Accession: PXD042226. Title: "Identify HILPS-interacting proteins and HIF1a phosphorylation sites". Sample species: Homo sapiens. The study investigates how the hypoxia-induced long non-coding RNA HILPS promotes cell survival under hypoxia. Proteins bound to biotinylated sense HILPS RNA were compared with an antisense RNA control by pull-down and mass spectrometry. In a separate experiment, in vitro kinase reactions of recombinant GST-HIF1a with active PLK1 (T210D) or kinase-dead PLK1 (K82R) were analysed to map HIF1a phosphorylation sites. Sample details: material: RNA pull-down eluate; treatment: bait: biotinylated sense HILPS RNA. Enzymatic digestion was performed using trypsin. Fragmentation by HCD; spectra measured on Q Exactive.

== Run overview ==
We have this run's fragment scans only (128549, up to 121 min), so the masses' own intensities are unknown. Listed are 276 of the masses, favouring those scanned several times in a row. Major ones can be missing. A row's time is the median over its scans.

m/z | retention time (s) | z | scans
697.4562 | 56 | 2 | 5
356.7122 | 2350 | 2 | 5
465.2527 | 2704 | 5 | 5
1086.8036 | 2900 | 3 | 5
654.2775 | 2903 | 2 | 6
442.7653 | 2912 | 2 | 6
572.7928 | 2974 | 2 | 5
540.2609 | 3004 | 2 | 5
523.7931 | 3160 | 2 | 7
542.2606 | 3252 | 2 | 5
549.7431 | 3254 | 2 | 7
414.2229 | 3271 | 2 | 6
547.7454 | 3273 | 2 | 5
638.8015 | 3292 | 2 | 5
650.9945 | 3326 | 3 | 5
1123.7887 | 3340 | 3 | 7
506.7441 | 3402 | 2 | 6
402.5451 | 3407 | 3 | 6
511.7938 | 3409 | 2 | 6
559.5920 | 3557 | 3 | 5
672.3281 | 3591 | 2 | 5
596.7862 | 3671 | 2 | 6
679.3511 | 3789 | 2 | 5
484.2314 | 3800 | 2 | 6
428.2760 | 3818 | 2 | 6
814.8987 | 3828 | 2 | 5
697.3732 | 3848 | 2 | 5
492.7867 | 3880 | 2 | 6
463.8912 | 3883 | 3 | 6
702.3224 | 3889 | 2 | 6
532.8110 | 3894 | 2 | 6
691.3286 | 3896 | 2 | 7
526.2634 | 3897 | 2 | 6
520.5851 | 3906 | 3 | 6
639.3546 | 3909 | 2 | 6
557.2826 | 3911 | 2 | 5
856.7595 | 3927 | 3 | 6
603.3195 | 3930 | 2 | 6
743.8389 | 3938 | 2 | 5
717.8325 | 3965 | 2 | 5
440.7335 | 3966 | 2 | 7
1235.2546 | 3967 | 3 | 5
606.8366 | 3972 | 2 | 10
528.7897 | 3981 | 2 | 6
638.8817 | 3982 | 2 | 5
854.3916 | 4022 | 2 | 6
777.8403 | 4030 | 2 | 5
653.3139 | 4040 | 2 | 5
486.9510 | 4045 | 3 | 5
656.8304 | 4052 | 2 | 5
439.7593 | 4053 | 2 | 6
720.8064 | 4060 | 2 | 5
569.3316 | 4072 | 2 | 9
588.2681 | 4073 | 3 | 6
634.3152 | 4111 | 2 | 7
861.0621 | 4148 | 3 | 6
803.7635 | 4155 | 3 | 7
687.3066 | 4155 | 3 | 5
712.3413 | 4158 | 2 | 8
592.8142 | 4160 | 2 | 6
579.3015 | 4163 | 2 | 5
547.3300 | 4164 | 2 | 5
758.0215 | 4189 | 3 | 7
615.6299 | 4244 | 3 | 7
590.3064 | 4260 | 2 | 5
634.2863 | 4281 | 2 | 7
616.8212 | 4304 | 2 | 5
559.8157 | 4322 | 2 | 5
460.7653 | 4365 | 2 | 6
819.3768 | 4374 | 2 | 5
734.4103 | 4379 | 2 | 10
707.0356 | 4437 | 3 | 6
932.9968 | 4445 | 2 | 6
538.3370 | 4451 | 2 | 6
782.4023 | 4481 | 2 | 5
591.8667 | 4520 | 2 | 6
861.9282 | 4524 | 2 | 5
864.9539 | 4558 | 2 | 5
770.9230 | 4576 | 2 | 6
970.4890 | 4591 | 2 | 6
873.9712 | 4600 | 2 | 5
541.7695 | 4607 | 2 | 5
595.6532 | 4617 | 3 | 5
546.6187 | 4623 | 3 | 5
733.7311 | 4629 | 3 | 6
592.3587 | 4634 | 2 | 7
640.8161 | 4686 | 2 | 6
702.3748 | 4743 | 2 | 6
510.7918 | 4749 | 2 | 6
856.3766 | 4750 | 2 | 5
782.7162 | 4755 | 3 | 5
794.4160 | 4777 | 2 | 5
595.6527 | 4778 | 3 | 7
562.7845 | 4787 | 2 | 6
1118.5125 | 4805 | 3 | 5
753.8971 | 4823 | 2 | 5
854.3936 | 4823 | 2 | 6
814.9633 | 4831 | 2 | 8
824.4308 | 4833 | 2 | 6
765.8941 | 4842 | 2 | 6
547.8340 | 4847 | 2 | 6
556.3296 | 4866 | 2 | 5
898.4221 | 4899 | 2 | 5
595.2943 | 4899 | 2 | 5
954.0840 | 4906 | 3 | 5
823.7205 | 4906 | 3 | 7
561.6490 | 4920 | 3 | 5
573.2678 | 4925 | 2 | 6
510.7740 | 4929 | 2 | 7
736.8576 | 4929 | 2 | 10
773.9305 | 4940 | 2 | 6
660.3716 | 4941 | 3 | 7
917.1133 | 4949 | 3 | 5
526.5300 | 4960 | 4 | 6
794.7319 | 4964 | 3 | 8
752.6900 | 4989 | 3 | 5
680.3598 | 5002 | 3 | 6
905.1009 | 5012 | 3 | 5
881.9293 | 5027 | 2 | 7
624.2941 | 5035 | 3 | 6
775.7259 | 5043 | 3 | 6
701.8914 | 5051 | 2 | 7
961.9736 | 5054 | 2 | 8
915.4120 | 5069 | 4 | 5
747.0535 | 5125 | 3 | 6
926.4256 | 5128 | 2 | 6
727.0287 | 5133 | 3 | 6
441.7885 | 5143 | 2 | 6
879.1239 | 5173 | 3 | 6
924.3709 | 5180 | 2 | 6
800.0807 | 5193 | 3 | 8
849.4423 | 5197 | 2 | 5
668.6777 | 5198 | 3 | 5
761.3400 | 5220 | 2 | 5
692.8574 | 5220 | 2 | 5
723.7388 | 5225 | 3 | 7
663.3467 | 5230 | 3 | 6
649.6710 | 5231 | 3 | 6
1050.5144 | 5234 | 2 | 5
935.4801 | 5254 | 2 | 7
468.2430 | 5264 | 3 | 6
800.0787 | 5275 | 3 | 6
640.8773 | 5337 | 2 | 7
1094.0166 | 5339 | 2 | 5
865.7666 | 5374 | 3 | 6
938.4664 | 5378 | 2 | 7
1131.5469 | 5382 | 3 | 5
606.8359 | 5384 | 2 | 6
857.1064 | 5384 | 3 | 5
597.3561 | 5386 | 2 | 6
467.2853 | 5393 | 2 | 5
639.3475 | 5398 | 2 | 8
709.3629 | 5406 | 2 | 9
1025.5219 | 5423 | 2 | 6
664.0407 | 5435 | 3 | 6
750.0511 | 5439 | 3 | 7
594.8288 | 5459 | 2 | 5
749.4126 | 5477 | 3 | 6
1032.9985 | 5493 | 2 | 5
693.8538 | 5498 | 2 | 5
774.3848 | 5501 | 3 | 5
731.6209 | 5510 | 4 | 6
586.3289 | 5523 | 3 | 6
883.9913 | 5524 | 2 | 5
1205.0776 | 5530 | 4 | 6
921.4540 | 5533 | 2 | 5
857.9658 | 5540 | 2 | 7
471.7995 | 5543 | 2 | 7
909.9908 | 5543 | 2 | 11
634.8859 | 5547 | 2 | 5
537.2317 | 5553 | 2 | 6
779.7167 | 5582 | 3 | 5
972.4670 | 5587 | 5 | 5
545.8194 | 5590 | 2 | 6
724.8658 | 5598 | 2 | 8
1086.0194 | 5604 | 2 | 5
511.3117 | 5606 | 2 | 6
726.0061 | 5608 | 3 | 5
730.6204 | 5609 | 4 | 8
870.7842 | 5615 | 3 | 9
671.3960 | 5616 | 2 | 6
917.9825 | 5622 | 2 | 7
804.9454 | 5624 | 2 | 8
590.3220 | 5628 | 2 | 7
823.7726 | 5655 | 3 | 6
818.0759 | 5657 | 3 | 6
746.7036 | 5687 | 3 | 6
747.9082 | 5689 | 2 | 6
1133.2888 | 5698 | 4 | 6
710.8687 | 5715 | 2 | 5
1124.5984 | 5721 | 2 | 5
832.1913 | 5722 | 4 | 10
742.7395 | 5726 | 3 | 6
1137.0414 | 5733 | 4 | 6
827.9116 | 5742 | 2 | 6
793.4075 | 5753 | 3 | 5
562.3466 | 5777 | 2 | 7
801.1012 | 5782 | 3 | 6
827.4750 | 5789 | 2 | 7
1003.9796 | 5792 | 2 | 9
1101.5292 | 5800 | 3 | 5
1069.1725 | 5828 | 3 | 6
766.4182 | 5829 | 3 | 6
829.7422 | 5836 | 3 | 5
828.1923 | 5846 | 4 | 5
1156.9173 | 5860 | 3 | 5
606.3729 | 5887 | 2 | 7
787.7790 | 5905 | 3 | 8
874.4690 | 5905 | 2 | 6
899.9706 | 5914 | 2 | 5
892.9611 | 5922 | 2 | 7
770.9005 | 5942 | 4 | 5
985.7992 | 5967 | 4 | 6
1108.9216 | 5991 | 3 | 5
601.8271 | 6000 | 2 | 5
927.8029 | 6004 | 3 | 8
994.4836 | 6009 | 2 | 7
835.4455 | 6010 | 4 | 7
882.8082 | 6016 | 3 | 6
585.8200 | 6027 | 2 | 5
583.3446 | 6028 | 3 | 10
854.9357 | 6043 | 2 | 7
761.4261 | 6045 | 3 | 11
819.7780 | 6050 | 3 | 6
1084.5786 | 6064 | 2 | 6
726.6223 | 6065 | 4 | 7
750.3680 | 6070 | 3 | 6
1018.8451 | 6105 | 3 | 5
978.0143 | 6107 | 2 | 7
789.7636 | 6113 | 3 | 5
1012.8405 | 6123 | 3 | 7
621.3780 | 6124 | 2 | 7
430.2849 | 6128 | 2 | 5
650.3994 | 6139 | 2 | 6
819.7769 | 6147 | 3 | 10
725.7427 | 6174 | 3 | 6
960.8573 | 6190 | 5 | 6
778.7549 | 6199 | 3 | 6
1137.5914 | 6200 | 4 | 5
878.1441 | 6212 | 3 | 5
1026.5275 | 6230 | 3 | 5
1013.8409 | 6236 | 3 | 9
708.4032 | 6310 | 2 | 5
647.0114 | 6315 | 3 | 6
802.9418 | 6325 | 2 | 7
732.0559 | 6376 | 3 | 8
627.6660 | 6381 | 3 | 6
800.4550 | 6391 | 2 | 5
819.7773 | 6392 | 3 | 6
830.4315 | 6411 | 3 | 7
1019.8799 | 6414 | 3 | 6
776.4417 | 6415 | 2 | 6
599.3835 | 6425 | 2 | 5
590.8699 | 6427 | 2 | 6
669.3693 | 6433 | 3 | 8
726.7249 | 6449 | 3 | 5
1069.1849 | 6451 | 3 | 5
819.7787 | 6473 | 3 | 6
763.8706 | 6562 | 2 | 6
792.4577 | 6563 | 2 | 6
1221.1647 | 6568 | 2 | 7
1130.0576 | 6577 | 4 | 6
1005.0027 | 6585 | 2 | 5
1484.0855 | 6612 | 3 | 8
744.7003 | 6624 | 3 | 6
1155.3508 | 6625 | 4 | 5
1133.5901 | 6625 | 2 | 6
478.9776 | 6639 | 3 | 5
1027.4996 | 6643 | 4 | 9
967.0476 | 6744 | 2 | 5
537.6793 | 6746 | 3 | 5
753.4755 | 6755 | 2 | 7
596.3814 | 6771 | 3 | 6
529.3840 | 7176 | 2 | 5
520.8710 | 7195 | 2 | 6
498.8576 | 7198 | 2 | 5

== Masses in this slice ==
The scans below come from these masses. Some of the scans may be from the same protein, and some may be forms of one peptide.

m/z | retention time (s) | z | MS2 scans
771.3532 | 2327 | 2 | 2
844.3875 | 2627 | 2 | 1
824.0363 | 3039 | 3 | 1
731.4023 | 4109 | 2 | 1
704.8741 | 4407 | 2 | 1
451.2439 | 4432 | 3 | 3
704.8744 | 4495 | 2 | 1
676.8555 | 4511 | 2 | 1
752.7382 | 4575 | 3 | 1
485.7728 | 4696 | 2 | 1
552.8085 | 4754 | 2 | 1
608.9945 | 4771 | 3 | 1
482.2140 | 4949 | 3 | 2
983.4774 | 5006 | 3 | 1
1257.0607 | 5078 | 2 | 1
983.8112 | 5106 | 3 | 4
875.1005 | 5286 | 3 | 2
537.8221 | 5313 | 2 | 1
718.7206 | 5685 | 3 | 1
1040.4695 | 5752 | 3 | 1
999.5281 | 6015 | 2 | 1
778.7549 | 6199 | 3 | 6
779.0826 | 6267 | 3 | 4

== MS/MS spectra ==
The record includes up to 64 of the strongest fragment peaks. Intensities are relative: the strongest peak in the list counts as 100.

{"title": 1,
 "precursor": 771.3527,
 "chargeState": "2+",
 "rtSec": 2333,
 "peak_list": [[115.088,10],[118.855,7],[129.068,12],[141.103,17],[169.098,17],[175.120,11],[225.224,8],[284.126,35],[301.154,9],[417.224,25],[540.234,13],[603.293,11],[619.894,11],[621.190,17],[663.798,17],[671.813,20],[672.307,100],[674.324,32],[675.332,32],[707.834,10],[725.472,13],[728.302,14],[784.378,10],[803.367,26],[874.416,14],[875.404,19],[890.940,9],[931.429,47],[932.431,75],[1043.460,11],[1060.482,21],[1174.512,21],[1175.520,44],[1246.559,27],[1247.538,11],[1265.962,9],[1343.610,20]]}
Proposed peptide: AGAPADQGAEAADNQR (prob. 99%)
Ions assigned:
y9 931.429
PAD internal 284.126
y6 674.324
y7 803.367
y3 417.224
y11 1174.512
y13 2+ 671.813
y8 874.416
b2 129.068
y5 603.293
y1 175.120

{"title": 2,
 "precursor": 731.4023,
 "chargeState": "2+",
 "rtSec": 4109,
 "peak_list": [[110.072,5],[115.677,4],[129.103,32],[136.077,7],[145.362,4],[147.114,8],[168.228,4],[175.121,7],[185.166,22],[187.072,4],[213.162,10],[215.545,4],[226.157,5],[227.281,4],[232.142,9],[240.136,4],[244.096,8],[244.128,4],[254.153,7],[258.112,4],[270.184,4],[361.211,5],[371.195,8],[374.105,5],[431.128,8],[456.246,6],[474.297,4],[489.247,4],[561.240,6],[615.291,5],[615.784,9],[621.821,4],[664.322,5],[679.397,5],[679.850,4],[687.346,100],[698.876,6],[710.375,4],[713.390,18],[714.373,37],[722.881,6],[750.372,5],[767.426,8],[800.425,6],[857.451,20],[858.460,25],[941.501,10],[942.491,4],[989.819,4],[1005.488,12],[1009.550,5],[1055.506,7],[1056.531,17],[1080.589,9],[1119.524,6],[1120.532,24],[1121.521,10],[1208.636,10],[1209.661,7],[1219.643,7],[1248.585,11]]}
Proposed peptide: no confident match

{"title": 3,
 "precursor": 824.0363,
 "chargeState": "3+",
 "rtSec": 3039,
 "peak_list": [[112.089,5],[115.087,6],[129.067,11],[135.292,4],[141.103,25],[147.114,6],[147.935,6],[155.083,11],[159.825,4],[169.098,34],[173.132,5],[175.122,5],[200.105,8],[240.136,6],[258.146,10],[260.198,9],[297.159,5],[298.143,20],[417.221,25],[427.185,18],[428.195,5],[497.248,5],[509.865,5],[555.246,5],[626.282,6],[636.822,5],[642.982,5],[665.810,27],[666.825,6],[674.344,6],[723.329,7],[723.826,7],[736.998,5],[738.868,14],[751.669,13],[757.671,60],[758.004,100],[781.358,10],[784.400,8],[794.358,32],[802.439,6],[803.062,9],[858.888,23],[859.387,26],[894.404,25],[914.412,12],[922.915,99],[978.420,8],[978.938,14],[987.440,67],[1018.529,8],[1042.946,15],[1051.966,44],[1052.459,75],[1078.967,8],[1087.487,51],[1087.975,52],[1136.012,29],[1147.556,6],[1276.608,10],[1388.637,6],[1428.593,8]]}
Proposed peptide: AGAPAEEGAEAADNQREEAADNQR (prob. 99%)
Ions assigned:
y21 3+ isotope 758.004
y17 2+ 922.915
y19 2+ isotope 1052.459
y18 2+ 987.440
y21 3+ 757.671
y20 2+ 1087.487
y19 2+ 1051.966
AP internal 169.098
y14 2+ 794.358
y21 2+ 1136.012
y11 2+ 665.810
y15 2+ isotope 859.387
y16 2+ 894.404
AP-CO internal 141.103
y3 417.221
y15 2+ 858.888
PAE internal 298.143
PAEE internal 427.185
y19-H2O 2+ 1042.946
y18-NH3 2+ 978.938
y8-H2O 914.412
b2 129.067
y22 3+ 781.358
y20-NH3 2+ 1078.967
y18-H2O 2+ 978.420
b3 200.105
y12 2+ isotope 723.826
y12 2+ 723.329
b7 626.282
APA internal 240.136
immonium R-NH3 112.089
b4 297.159
y1 175.122
b6 497.248
PAEEGA internal 555.246

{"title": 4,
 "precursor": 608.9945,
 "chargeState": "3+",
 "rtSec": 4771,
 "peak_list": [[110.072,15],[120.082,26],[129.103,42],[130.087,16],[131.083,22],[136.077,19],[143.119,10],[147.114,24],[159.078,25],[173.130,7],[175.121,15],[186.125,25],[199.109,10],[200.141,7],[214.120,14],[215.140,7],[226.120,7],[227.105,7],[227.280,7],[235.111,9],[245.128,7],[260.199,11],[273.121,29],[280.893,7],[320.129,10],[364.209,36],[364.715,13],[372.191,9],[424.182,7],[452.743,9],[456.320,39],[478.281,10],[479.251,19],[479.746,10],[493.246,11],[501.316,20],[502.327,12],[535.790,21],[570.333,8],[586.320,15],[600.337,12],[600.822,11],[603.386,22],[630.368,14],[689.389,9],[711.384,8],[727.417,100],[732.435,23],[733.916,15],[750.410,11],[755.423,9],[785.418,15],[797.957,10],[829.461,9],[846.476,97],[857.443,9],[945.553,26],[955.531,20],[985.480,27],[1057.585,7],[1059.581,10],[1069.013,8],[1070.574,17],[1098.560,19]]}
Proposed peptide: DDKERPPFIPEGVVAR (prob. 90%)
Ions assigned:
y7 727.417
y15-H2O 2+ 846.476
y7 2+ 364.209
b8 985.480
immonium F 120.082
y5 501.316
b9 1098.560
a9 1070.574
y13 2+ 733.916
y1 175.121
y6 630.368
b8 2+ 493.246
y14 2+ 797.957

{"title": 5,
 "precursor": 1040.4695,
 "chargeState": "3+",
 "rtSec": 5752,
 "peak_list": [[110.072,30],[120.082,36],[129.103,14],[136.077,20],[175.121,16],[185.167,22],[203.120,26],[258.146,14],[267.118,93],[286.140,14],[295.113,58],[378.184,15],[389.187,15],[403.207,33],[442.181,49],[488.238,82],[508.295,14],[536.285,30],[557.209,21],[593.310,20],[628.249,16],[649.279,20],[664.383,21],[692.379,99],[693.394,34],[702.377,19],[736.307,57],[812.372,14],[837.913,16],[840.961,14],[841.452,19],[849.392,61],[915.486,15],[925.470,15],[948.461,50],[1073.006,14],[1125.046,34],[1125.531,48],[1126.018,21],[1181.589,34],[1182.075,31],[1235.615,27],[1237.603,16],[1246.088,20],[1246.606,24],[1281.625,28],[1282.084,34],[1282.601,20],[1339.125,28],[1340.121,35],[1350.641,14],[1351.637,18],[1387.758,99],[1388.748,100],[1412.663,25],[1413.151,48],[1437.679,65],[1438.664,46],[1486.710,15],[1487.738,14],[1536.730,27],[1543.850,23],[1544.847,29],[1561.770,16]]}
Proposed peptide: M(ox)FFDAELSQ(deam)MQTHVSDTSVVLSMDNNR (prob. 35%); alternatively M(ox)FFDAELSQMQ(deam)THVSDTSVVLSMDNNR (prob. 35%); alternatively M(ox)FFDAELSQMQTHVSDTSVVLSMDNNR at M+1 (prob. 25%)
Ions assigned for the leading candidate:
a2 267.118
y13 1437.679
y7 849.392
b2 295.113
y6 736.307
y8 948.461
b3 442.181
y20 2+ 1125.531
y25 2+ 1413.151
immonium F 120.082
y23 2+ 1282.084
y3 403.207
y21 2+ 1182.075
immonium H 110.072
y11 1235.615
y14 1536.730
b4 557.209
y5 649.279
y12 isotope 1351.637
y1 175.121
b5 628.249
b3-CH4SO 378.184
y12 1350.641
y19-H2O 2+ 1073.006

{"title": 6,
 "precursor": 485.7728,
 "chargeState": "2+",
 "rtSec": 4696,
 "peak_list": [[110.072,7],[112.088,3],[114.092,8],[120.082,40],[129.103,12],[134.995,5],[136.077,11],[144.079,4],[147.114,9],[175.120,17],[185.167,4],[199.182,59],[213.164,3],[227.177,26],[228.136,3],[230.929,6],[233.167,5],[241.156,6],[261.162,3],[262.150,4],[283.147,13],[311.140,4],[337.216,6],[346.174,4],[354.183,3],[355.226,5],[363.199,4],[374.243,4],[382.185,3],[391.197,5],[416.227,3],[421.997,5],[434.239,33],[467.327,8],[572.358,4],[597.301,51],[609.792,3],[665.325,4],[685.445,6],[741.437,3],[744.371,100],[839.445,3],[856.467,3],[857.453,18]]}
Proposed peptide: LLFYATSR (prob. 99%)
Ions assigned:
y6 744.371
a2 199.182
y5 597.301
immonium F 120.082
y4 434.239
b2 227.177
y7 857.453
y1 175.120
FY-CO internal 283.147
immonium Y 136.077
LF-CO internal 233.167
y3 363.199
y3-NH3 346.174
y2 262.150
b3 374.243
FY internal 311.140
y7-H2O 839.445
LF internal 261.162
y4-H2O 416.227
immonium R-NH3 112.088

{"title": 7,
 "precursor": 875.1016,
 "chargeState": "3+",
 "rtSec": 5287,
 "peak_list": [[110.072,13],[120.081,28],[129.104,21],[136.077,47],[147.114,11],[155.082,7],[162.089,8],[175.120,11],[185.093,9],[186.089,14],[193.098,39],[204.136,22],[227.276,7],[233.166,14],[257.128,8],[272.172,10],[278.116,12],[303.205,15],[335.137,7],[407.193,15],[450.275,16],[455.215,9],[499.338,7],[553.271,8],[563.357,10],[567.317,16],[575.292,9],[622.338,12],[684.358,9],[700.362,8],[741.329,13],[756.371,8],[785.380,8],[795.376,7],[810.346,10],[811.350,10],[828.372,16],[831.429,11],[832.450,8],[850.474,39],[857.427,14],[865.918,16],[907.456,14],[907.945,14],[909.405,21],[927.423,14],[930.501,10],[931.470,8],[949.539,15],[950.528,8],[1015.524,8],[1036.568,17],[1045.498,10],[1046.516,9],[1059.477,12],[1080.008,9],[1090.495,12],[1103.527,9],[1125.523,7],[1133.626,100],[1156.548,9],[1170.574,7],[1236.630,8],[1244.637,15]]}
Proposed peptide: (cam)-YGGPPPDSVYSGQQPSVGTEIFVGK (prob. 65%); alternatively other (prob. 35%)
Ions assigned:
y11 1133.626
immonium Y 136.077
y8 850.474
a1 193.098
immonium F 120.081
y2 204.136
b9-H2O 909.405
y1-H2O 129.104
y10 1036.568
y11 2+ 567.317
y4 450.275
PPPD internal 407.193
y9 949.539
y3 303.205
GQ internal 186.089
b9 927.423
b7 741.329
b10 1090.495
b2 278.116
y12-H2O 2+ 622.338
y1 147.114
y5 563.357
b8-H2O isotope 811.350
b8-H2O 810.346
PS internal 185.093
y8-H2O 832.450
QQ internal 257.128
GP internal 155.082
b3 335.137

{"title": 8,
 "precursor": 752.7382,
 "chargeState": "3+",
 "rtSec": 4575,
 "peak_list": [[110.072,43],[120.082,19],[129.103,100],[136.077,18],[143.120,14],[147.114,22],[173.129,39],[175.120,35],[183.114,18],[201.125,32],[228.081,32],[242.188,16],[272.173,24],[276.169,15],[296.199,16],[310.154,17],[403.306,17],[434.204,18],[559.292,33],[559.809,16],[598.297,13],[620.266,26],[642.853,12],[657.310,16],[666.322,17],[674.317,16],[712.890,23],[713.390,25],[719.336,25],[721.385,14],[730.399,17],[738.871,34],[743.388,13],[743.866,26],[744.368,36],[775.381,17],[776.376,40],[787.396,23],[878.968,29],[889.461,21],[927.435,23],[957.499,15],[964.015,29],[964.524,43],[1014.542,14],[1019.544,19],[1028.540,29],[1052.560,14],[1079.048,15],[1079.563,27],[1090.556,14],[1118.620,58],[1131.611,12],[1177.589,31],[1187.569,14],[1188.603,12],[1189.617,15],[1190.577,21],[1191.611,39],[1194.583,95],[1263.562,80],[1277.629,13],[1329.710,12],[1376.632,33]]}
Proposed peptide: VTEGLTDVILYH(cam)QPDDKKK (prob. 70%); alternatively other (prob. 30%)
Ions assigned:
y1-H2O 129.103
immonium H 110.072
y16 2+ isotope 964.524
a2 173.129
b2 201.125
y17 2+ 1028.540
y14 2+ 878.968
y16 2+ 964.015
y6-NH3 713.390
y11-NH3 2+ 712.890
b16 2+ 927.435
y1 147.114
y17-H2O 2+ 1019.544
immonium Y 136.077
b2-H2O 183.114
y3 403.306
y6 730.399
y18 2+ 1079.048
y11 2+ 721.385
y8 1052.560

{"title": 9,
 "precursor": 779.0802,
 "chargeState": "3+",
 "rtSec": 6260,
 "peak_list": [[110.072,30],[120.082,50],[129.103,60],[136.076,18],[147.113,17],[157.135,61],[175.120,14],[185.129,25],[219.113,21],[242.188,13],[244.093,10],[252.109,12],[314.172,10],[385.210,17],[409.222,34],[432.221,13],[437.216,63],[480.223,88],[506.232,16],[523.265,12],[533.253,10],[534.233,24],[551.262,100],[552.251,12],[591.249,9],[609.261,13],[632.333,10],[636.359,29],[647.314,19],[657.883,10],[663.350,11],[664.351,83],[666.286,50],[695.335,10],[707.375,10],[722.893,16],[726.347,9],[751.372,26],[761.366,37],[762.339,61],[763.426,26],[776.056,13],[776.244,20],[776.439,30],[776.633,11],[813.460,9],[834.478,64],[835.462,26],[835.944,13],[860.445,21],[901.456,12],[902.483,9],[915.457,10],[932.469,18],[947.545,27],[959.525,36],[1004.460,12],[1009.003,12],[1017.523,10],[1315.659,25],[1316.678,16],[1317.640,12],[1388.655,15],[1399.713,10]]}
Proposed peptide: AIEALKEFNEDGALAVLQ(deam)QFK (prob. 45%); alternatively AIEALKEFNEDGALAVLQQ(deam)FK (prob. 40%); alternatively other (prob. 15%)
Ions assigned for the leading candidate:
y7 834.478
a2 157.135
y1-H2O 129.103
immonium F 120.082
y7-NH3 2+ 409.222
y8 947.545
y6 763.426
b14 2+ 751.372
b2 185.129
b4 385.210
y1 147.113
b13 1388.655
b12 1317.640
DGA internal 244.093
b3 314.172
b8 902.483

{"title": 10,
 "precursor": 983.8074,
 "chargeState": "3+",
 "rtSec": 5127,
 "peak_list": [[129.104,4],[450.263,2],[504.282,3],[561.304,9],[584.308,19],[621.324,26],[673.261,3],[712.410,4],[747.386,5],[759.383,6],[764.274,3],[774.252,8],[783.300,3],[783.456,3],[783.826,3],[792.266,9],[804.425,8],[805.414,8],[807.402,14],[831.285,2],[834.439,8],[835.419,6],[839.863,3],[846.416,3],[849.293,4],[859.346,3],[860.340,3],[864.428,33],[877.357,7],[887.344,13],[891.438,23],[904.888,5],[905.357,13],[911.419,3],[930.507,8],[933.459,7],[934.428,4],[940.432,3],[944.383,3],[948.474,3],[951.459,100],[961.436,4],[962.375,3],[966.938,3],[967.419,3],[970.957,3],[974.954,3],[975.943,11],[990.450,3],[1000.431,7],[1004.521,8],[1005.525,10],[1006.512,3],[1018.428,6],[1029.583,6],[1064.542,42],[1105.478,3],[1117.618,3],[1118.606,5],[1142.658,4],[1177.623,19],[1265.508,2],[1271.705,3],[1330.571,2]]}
Proposed peptide: AMEEM(ox)N(deam)GKDLEGENIEIVFAKPPDQK (prob. 50%); alternatively AM(ox)EEMN(deam)GKDLEGENIEIVFAKPPDQK (prob. 30%); alternatively other (prob. 20%)
Ions assigned for the leading candidate:
y5 584.308
y15-NH3 2+ 834.439
y8 930.507
y9 1029.583
y10 1142.658
y1-H2O 129.104
y6 712.410
y11 1271.705
b14 2+ 783.300
b15 2+ 839.863
b11 1265.508

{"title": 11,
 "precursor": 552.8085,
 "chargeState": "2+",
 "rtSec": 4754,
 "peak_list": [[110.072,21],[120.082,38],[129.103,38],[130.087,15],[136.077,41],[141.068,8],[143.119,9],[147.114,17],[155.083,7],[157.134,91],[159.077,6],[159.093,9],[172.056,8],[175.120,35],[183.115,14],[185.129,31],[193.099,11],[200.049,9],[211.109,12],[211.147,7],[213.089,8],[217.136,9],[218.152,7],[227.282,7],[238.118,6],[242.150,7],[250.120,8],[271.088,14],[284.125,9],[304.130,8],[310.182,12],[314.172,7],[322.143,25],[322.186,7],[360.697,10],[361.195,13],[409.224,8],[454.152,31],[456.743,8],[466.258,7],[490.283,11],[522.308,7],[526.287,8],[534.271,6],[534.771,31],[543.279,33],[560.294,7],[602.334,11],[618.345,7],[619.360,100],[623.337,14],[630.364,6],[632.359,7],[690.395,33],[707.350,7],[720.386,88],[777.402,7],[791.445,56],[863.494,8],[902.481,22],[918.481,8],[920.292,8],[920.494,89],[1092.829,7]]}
Proposed peptide: AIETAPLSFR (prob. 99%)
Ions assigned:
y5 619.360
a2 157.134
y8 920.494
y7 791.445
immonium F 120.082
y1 175.120
y6 690.395
b2 185.129
y8-H2O 902.481
y5 2+ 310.182
y5-NH3 602.334
y3 409.224
PL internal 211.147
y2 322.186
b3 314.172
y4 522.308

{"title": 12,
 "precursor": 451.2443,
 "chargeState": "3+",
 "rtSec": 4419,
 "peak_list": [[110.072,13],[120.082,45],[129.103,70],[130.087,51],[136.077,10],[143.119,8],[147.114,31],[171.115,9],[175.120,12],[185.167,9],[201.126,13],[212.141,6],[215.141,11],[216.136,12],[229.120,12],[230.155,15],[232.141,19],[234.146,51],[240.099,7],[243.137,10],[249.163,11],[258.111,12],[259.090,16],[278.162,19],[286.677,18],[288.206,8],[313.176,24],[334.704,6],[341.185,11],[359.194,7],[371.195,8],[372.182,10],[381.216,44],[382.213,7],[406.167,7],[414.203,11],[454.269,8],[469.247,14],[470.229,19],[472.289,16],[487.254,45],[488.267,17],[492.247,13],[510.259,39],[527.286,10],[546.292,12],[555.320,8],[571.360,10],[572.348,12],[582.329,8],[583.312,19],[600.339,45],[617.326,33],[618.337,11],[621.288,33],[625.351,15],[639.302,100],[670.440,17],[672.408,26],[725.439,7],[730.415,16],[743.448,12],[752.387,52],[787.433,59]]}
Proposed peptide: TKEQILEEFSK (prob. 99%)
Ions assigned:
y5 639.302
y1-H2O 129.103
y6 752.387
y1-NH3 130.087
y2 234.146
immonium F 120.082
b4 487.254
b5 600.339
y3 381.216
y4 510.259
y10-NH3 2+ 617.326
y5-H2O 621.288
y1 147.114
b5-NH3 583.312
b4-NH3 470.229
y8-H2O 2+ 488.267
b2 230.155
b4-H2O 469.247
y4-H2O 492.247
EQ internal 258.111
a5 572.348
y2-H2O 216.136
b3-H2O 341.185
LE-CO internal 215.141
LE internal 243.137
LEE internal 372.182
EQI internal 371.195
b5-H2O 582.329
b3 359.194
EQ-H2O internal 240.099
EEF internal 406.167
b2-H2O 212.141

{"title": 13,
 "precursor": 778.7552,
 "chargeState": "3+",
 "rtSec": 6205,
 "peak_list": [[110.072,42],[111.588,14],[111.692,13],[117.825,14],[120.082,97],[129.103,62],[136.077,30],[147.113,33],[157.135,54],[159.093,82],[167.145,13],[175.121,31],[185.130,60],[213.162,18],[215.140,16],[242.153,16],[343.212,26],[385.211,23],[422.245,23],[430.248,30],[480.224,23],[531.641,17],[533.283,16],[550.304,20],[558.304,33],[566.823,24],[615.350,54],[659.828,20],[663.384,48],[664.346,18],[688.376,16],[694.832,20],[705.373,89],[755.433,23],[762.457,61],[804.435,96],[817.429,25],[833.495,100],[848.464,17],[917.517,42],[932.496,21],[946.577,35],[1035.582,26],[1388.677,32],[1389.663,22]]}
Proposed peptide: AIEALKEFNEDGALAVLQQFK (prob. 99%)
Ions assigned:
y7 833.495
immonium F 120.082
y1-H2O 129.103
y6 762.457
b2 185.130
a2 157.135
y5 663.384
y8 946.577
y1 147.113
b13 1388.677
b4 385.211
b7 755.433
y3 422.245
b13 2+ 694.832
y4 550.304
y4-NH3 533.283
GAL internal 242.153

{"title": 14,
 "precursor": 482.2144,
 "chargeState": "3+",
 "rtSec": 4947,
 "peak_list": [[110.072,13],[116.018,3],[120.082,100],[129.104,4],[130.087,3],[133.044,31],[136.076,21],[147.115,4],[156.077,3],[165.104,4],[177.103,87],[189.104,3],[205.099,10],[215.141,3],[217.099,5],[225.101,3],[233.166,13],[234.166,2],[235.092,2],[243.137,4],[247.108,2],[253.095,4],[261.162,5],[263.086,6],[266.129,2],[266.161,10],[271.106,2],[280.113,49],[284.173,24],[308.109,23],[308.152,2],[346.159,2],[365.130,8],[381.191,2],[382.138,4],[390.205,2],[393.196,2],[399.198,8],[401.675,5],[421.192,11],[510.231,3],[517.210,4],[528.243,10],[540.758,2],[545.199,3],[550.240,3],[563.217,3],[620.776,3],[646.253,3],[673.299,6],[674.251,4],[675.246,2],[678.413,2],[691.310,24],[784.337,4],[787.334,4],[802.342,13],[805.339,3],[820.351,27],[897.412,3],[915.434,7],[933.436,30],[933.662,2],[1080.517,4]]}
Proposed peptide: GFC(cam)FLEYEDHK (prob. 99%)
Ions assigned:
immonium F 120.082
a2 177.103
FC(cam)-CO internal 280.113
immonium C(cam) 133.044
y7 933.436
y6 820.351
y5 691.310
y2 284.173
FC(cam) internal 308.109
immonium Y 136.076
immonium H 110.072
FL-CO internal 233.166
y6-H2O 802.342
C(cam)FL internal 421.192
b2 205.099
y2-H2O 266.161
y4 528.243
b3 365.130
y3 399.198
y7-H2O 915.434
y5-H2O 673.299
y6-H2O 2+ 401.675
FL internal 261.162
DH internal 253.095
y1-H2O 129.104
LE internal 243.137
y8 1080.517
EDH internal 382.138
y1 147.115
y9 2+ 620.776
y4-H2O 510.231
C(cam)FLE internal 550.240
YEDH internal 545.199
LE-CO internal 215.141
DH-CO internal 225.101
y1-NH3 130.087
y8 2+ 540.758
y3-H2O 381.191
y5 2+ 346.159
FLE internal 390.205

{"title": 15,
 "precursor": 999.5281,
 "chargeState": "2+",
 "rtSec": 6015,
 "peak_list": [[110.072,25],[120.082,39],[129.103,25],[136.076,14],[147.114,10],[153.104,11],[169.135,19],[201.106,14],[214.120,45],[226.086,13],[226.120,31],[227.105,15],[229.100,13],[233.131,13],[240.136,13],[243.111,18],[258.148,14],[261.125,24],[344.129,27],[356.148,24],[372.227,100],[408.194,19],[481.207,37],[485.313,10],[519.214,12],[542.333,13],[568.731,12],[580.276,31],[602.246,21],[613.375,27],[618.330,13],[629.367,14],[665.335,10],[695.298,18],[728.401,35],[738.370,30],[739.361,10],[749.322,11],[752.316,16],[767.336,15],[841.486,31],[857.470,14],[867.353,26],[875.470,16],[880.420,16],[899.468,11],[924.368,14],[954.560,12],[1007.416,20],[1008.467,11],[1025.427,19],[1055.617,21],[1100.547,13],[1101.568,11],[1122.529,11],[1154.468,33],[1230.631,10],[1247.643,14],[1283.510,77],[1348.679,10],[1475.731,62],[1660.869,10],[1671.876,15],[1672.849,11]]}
Proposed peptide: VNLPVPMFEDNLGPQLSK (prob. 90%)
Ions assigned:
y13 1475.731
b2 214.120
immonium F 120.082
y13 2+ 738.370
y1-H2O 129.103
y15 1671.876
y6 629.367
y11 1247.643
y1 147.114

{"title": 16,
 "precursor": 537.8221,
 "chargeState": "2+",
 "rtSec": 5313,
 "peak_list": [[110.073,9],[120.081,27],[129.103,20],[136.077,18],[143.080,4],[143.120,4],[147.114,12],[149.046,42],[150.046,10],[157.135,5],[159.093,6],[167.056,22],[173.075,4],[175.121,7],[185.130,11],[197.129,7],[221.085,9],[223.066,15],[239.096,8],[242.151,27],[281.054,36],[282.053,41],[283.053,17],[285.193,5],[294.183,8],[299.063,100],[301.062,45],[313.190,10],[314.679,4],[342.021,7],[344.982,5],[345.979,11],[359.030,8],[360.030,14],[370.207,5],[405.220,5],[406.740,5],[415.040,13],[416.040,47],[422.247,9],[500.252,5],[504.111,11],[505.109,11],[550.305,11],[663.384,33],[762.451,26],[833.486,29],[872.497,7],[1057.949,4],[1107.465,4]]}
Against scan 13, the neutral mass is about 1259.61 Da lighter. Recurring here: scan 13's y1, y3, y4, y5, y6 and y7.
Proposed peptide: GALAVLQQFK (prob. 99%)
Ions assigned:
y5 663.384
y7 833.486
b3 242.151
immonium F 120.081
y6 762.451
y1-H2O 129.103
y1 147.114
y4 550.305
b4 313.190
y3 422.247
y2 294.183
a4 285.193
y3-NH3 405.220

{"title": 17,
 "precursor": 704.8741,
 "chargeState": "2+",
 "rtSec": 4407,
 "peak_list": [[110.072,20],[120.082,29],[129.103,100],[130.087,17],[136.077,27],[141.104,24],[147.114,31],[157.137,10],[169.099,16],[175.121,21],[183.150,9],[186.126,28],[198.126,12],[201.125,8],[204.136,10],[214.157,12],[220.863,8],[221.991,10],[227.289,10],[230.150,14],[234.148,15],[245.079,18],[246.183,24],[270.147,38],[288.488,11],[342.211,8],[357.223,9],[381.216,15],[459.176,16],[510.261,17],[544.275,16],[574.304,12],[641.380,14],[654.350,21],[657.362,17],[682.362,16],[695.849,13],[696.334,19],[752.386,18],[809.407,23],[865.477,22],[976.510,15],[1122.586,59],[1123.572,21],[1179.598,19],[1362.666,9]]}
Against scan 12, the neutral mass is about 57.02 Da heavier. Shared peaks include scan 12's b2, y1, y2, y3, y4 and y6. Shifted by that mass: that scan's b4 to 544.275, b5 to 657.362.
Proposed peptide: TKE(cam)QILEEFSK (prob. 65%); alternatively (cam)-TKEQILEEFSK (prob. 5%); alternatively TK(cam)EQILEEFSK (prob. 5%); alternatively other (prob. 25%)
Ions assigned for the leading candidate:
y1-H2O 129.103
y1 147.114
immonium F 120.082
y7 865.477
y10 2+ 654.350
y9 1179.598
y6 752.386
y1-NH3 130.087
b5 657.362
y4 510.261
b4 544.275
y2 234.148
y3 381.216
y8-NH3 976.510
b2 230.150

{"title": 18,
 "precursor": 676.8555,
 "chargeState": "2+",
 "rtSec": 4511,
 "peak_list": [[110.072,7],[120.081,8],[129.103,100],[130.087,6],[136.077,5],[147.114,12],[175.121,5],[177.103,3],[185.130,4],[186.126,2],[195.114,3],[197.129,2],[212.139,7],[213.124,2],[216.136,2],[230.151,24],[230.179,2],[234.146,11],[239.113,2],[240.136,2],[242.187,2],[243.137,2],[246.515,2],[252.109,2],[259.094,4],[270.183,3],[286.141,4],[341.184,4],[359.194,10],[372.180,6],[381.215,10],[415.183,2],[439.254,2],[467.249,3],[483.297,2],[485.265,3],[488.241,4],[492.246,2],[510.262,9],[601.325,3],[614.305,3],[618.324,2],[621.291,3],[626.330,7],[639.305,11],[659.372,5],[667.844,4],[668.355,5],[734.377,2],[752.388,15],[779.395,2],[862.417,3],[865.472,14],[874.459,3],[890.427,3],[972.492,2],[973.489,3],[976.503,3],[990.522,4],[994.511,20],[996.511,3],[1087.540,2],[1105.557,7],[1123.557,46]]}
Relative to scan 12, the neutral mass is about 0.99 Da heavier. Shared peaks include that scan's b2, b3, y1, y2, y3, y4, y5 and y6. Moved by the same mass: that scan's b4 to 488.241, b5 to 601.325.
Proposed peptide: TKEQ(deam)ILEEFSK (prob. 99%)
Ions assigned:
y1-H2O 129.103
y9 1123.557
b2 230.151
y8 994.511
y6 752.388
y7 865.472
y1 147.114
y2 234.146
y5 639.305
b3 359.194
y3 381.215
y4 510.262
immonium F 120.081
y10 2+ 626.330
y9-H2O 1105.557
b2-H2O 212.139
EQ(deam)I internal 372.180
y1-NH3 130.087
b4 488.241
b3-H2O 341.184
precursor-H2O 2+ 667.844
EQ(deam) internal 259.094
y8-H2O 976.503
y5-H2O 621.291
b5 601.325
EQ(deam)IL internal 485.265
Q(deam)I internal 243.137
b2-NH3 213.124
y4-H2O 492.246
y2-H2O 216.136
b8 972.492
y6-H2O 734.377

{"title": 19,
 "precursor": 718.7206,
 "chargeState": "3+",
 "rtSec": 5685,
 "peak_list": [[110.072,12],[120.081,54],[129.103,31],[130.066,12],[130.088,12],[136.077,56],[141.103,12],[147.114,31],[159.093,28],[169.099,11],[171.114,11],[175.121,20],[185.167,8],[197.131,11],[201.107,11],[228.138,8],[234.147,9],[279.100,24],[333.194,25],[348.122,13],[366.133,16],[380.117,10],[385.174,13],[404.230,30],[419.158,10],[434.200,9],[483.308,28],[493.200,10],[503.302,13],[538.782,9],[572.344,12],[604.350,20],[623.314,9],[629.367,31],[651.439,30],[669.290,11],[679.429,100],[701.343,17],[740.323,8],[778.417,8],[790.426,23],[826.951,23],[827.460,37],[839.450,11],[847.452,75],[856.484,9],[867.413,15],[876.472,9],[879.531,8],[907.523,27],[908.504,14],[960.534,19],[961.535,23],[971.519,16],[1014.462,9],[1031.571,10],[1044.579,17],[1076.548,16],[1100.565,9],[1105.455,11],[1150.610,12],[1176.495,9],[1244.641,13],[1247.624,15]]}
Compared with scan 15, this peptide measures about 156.10 Da heavier. The peaks in common include scan 15's y1, y6 and y11.
Proposed peptide: RVNLPVPMFEDNLGPQLSK (prob. 99%)
Ions assigned:
b6 679.429
immonium F 120.081
y1 147.114
y1-H2O 129.103
y6 629.367
a6 651.439
b4 483.308
b8 907.523
y9 971.519
y11 1247.624
y5 572.344
y1-NH3 130.088
y10 1100.565
y8 856.484
y2 234.147
a8 879.531

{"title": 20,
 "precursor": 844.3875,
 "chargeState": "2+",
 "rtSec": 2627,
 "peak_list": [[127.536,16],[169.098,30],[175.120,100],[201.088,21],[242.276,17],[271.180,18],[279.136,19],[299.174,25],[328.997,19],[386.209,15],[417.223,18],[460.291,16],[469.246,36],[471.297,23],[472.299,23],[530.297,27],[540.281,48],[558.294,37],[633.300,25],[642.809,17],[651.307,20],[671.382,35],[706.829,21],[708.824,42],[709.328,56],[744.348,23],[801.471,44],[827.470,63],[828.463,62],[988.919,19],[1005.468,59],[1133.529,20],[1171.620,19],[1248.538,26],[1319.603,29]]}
Proposed peptide: AEAPADQGSEVTDNQR (prob. 99%)
Ions assigned:
y1 175.120
y9 1005.468
y13 2+ isotope 709.328
y13 2+ 708.824
y12 1319.603
y11 1248.538
y5 633.300
y14 2+ 744.348
b2 201.088
y10 1133.529
y3 417.223

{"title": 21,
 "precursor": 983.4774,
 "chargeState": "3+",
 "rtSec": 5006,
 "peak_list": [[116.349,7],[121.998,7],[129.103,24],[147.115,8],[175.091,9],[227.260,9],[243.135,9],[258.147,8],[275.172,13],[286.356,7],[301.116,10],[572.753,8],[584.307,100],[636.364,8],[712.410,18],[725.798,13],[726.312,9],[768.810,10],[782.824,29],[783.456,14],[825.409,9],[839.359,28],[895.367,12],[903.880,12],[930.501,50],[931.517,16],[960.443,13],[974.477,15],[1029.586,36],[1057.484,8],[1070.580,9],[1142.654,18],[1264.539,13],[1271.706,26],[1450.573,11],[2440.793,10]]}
Proposed peptide: AMEEM(ox)NGKDLEGENIEIVFAKPPDQK (prob. 55%); alternatively AM(ox)EEMNGKDLEGENIEIVFAKPPDQK (prob. 35%)
Ions assigned for the leading candidate:
y5 584.307
y8 930.501
y9 1029.586
b14 2+ 782.824
b15 2+ 839.359
y11 1271.706
y1-H2O 129.103
y6 712.410
y10 1142.654
b13 2+ 725.798
b11 1264.539
y2 275.172
b16 2+ 903.880
b16-NH3 2+ 895.367
b13 1450.573
GEN internal 301.116
LE internal 243.135
a2 175.091
y11 2+ 636.364
y1 147.115
y2-NH3 258.147

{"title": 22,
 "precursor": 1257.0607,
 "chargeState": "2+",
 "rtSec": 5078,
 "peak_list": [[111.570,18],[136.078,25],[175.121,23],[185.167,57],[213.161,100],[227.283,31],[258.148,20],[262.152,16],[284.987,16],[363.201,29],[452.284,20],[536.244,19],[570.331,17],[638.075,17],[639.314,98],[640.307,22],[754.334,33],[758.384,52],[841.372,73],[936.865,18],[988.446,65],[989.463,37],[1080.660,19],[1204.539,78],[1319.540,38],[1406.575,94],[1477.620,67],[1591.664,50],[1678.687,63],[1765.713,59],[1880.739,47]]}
Proposed peptide: LVVGTYDSSNASDSEFSDFETSR (prob. 99%)
Ions assigned:
b2 213.161
y5 639.314
y12 1406.575
y10 1204.539
y7 841.372
y13 1477.620
y8 988.446
y15 1678.687
y16 1765.713
a2 185.167
y14 1591.664
y17 1880.739
y11 1319.540
y6 754.334
y3 363.201
immonium Y 136.078
y1 175.121
b5-H2O 452.284
VGT internal 258.148
y2 262.152

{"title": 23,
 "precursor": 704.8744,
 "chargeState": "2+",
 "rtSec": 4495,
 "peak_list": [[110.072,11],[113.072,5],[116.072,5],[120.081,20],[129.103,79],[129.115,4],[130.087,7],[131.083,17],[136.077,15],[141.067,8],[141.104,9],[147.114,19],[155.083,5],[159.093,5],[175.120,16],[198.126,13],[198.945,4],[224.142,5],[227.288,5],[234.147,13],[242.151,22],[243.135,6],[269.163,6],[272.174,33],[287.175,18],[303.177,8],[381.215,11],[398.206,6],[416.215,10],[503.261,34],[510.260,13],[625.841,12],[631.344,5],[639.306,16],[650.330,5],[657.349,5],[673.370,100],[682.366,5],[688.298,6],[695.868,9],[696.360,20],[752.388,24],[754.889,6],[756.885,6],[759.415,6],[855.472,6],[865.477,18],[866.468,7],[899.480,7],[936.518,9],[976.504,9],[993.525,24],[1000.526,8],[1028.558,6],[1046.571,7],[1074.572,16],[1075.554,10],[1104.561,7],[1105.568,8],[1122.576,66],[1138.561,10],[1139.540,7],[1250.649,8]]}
Against scan 12, this peptide measures about 57.02 Da heavier. Shared peaks include scan 12's y1, y2, y3, y4, y5 and y6. Moved by the same mass: that scan's b2 to 287.175, b3 to 416.215, b5 to 657.349.
Proposed peptide: (cam)-TKEQILEEFSK (prob. 80%); alternatively other (prob. 20%)
Ions assigned:
y1-H2O 129.103
y9 1122.576
y8 993.525
y6 752.388
QI internal 242.151
immonium F 120.081
precursor-NH3 2+ 696.360
y1 147.114
y7 865.477
b2 287.175
a1 131.083
y5 639.306
y4 510.260
y2 234.147
y10 2+ 625.841
y3 381.215
b3 416.215
precursor-H2O 2+ 695.868
y8-NH3 976.504
y10 1250.649
y9-NH3 1105.568
y1-NH3 130.087
b7 899.480
y9-H2O 1104.561
b2-H2O 269.163
LE internal 243.135
b3-H2O 398.206
b5 657.349

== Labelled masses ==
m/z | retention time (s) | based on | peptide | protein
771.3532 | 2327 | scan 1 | AGAPADQGAEAADNQR | CCDC8
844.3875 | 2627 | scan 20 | AEAPADQGSEVTDNQR | CCDC8
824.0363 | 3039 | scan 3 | AGAPAEEGAEAADNQREEAADNQR | CCDC8
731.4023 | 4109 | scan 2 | unknown | -
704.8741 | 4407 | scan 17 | TKE(cam)QILEEFSK (uncertain) | SYNCRIP, if the peptide is right
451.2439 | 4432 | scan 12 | TKEQILEEFSK | SYNCRIP
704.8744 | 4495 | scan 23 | (cam)-TKEQILEEFSK (uncertain) | SYNCRIP, if the peptide is right
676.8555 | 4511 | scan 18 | TKEQ(deam)ILEEFSK | SYNCRIP
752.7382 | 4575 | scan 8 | VTEGLTDVILYH(cam)QPDDKKK (uncertain) | SYNCRIP, if the peptide is right
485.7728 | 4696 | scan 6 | LLFYATSR | ZC3HAV1
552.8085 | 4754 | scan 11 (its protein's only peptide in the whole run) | AIETAPLSFR | CENPP (rests on one peptide)
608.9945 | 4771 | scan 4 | DDKERPPFIPEGVVAR | GTPBP4
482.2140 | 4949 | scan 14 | GFC(cam)FLEYEDHK | SYNCRIP (or a close relative)
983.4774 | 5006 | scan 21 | AMEEM(ox)NGKDLEGENIEIVFAKPPDQK (site uncertain) | SYNCRIP
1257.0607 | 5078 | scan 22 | LVVGTYDSSNASDSEFSDFETSR | CCDC8
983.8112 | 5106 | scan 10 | AMEEM(ox)N(deam)GKDLEGENIEIVFAKPPDQK (uncertain) | SYNCRIP, if the peptide is right
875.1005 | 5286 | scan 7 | (cam)-YGGPPPDSVYSGQQPSVGTEIFVGK (uncertain) | SYNCRIP, if the peptide is right
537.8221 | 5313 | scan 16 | GALAVLQQFK | SYNCRIP
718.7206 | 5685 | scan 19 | RVNLPVPMFEDNLGPQLSK | CCDC8
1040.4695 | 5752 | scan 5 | M(ox)FFDAELSQ(deam)MQTHVSDTSVVLSMDNNR (modification uncertain) | KRT5 (or a close relative), a contaminant
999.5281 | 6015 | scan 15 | VNLPVPMFEDNLGPQLSK | CCDC8
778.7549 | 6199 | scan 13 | AIEALKEFNEDGALAVLQQFK | SYNCRIP
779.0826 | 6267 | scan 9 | AIEALKEFNEDGALAVLQ(deam)QFK (site uncertain) | SYNCRIP

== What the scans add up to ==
- Scans 1, 3, 15, 19, 20 and 22: 6 peptides of Coiled-coil domain-containing protein 8 (CCDC8, Q9H0W5). These scans cover residues 92-114, 172-190, 321-336, 345-368 and 393-408 of its 538 residues.
- Scans 9, 12, 13, 14, 16, 18 and 21: 5 peptides of Heterogeneous nuclear ribonucleoprotein Q (SYNCRIP, O60506). These scans cover residues 61-81, 255-265, 287-297 and 387-412 of its 623 residues. 1 of the peptides could also come from a close relative. Scans 7, 8, 10, 17 and 23 may belong here too.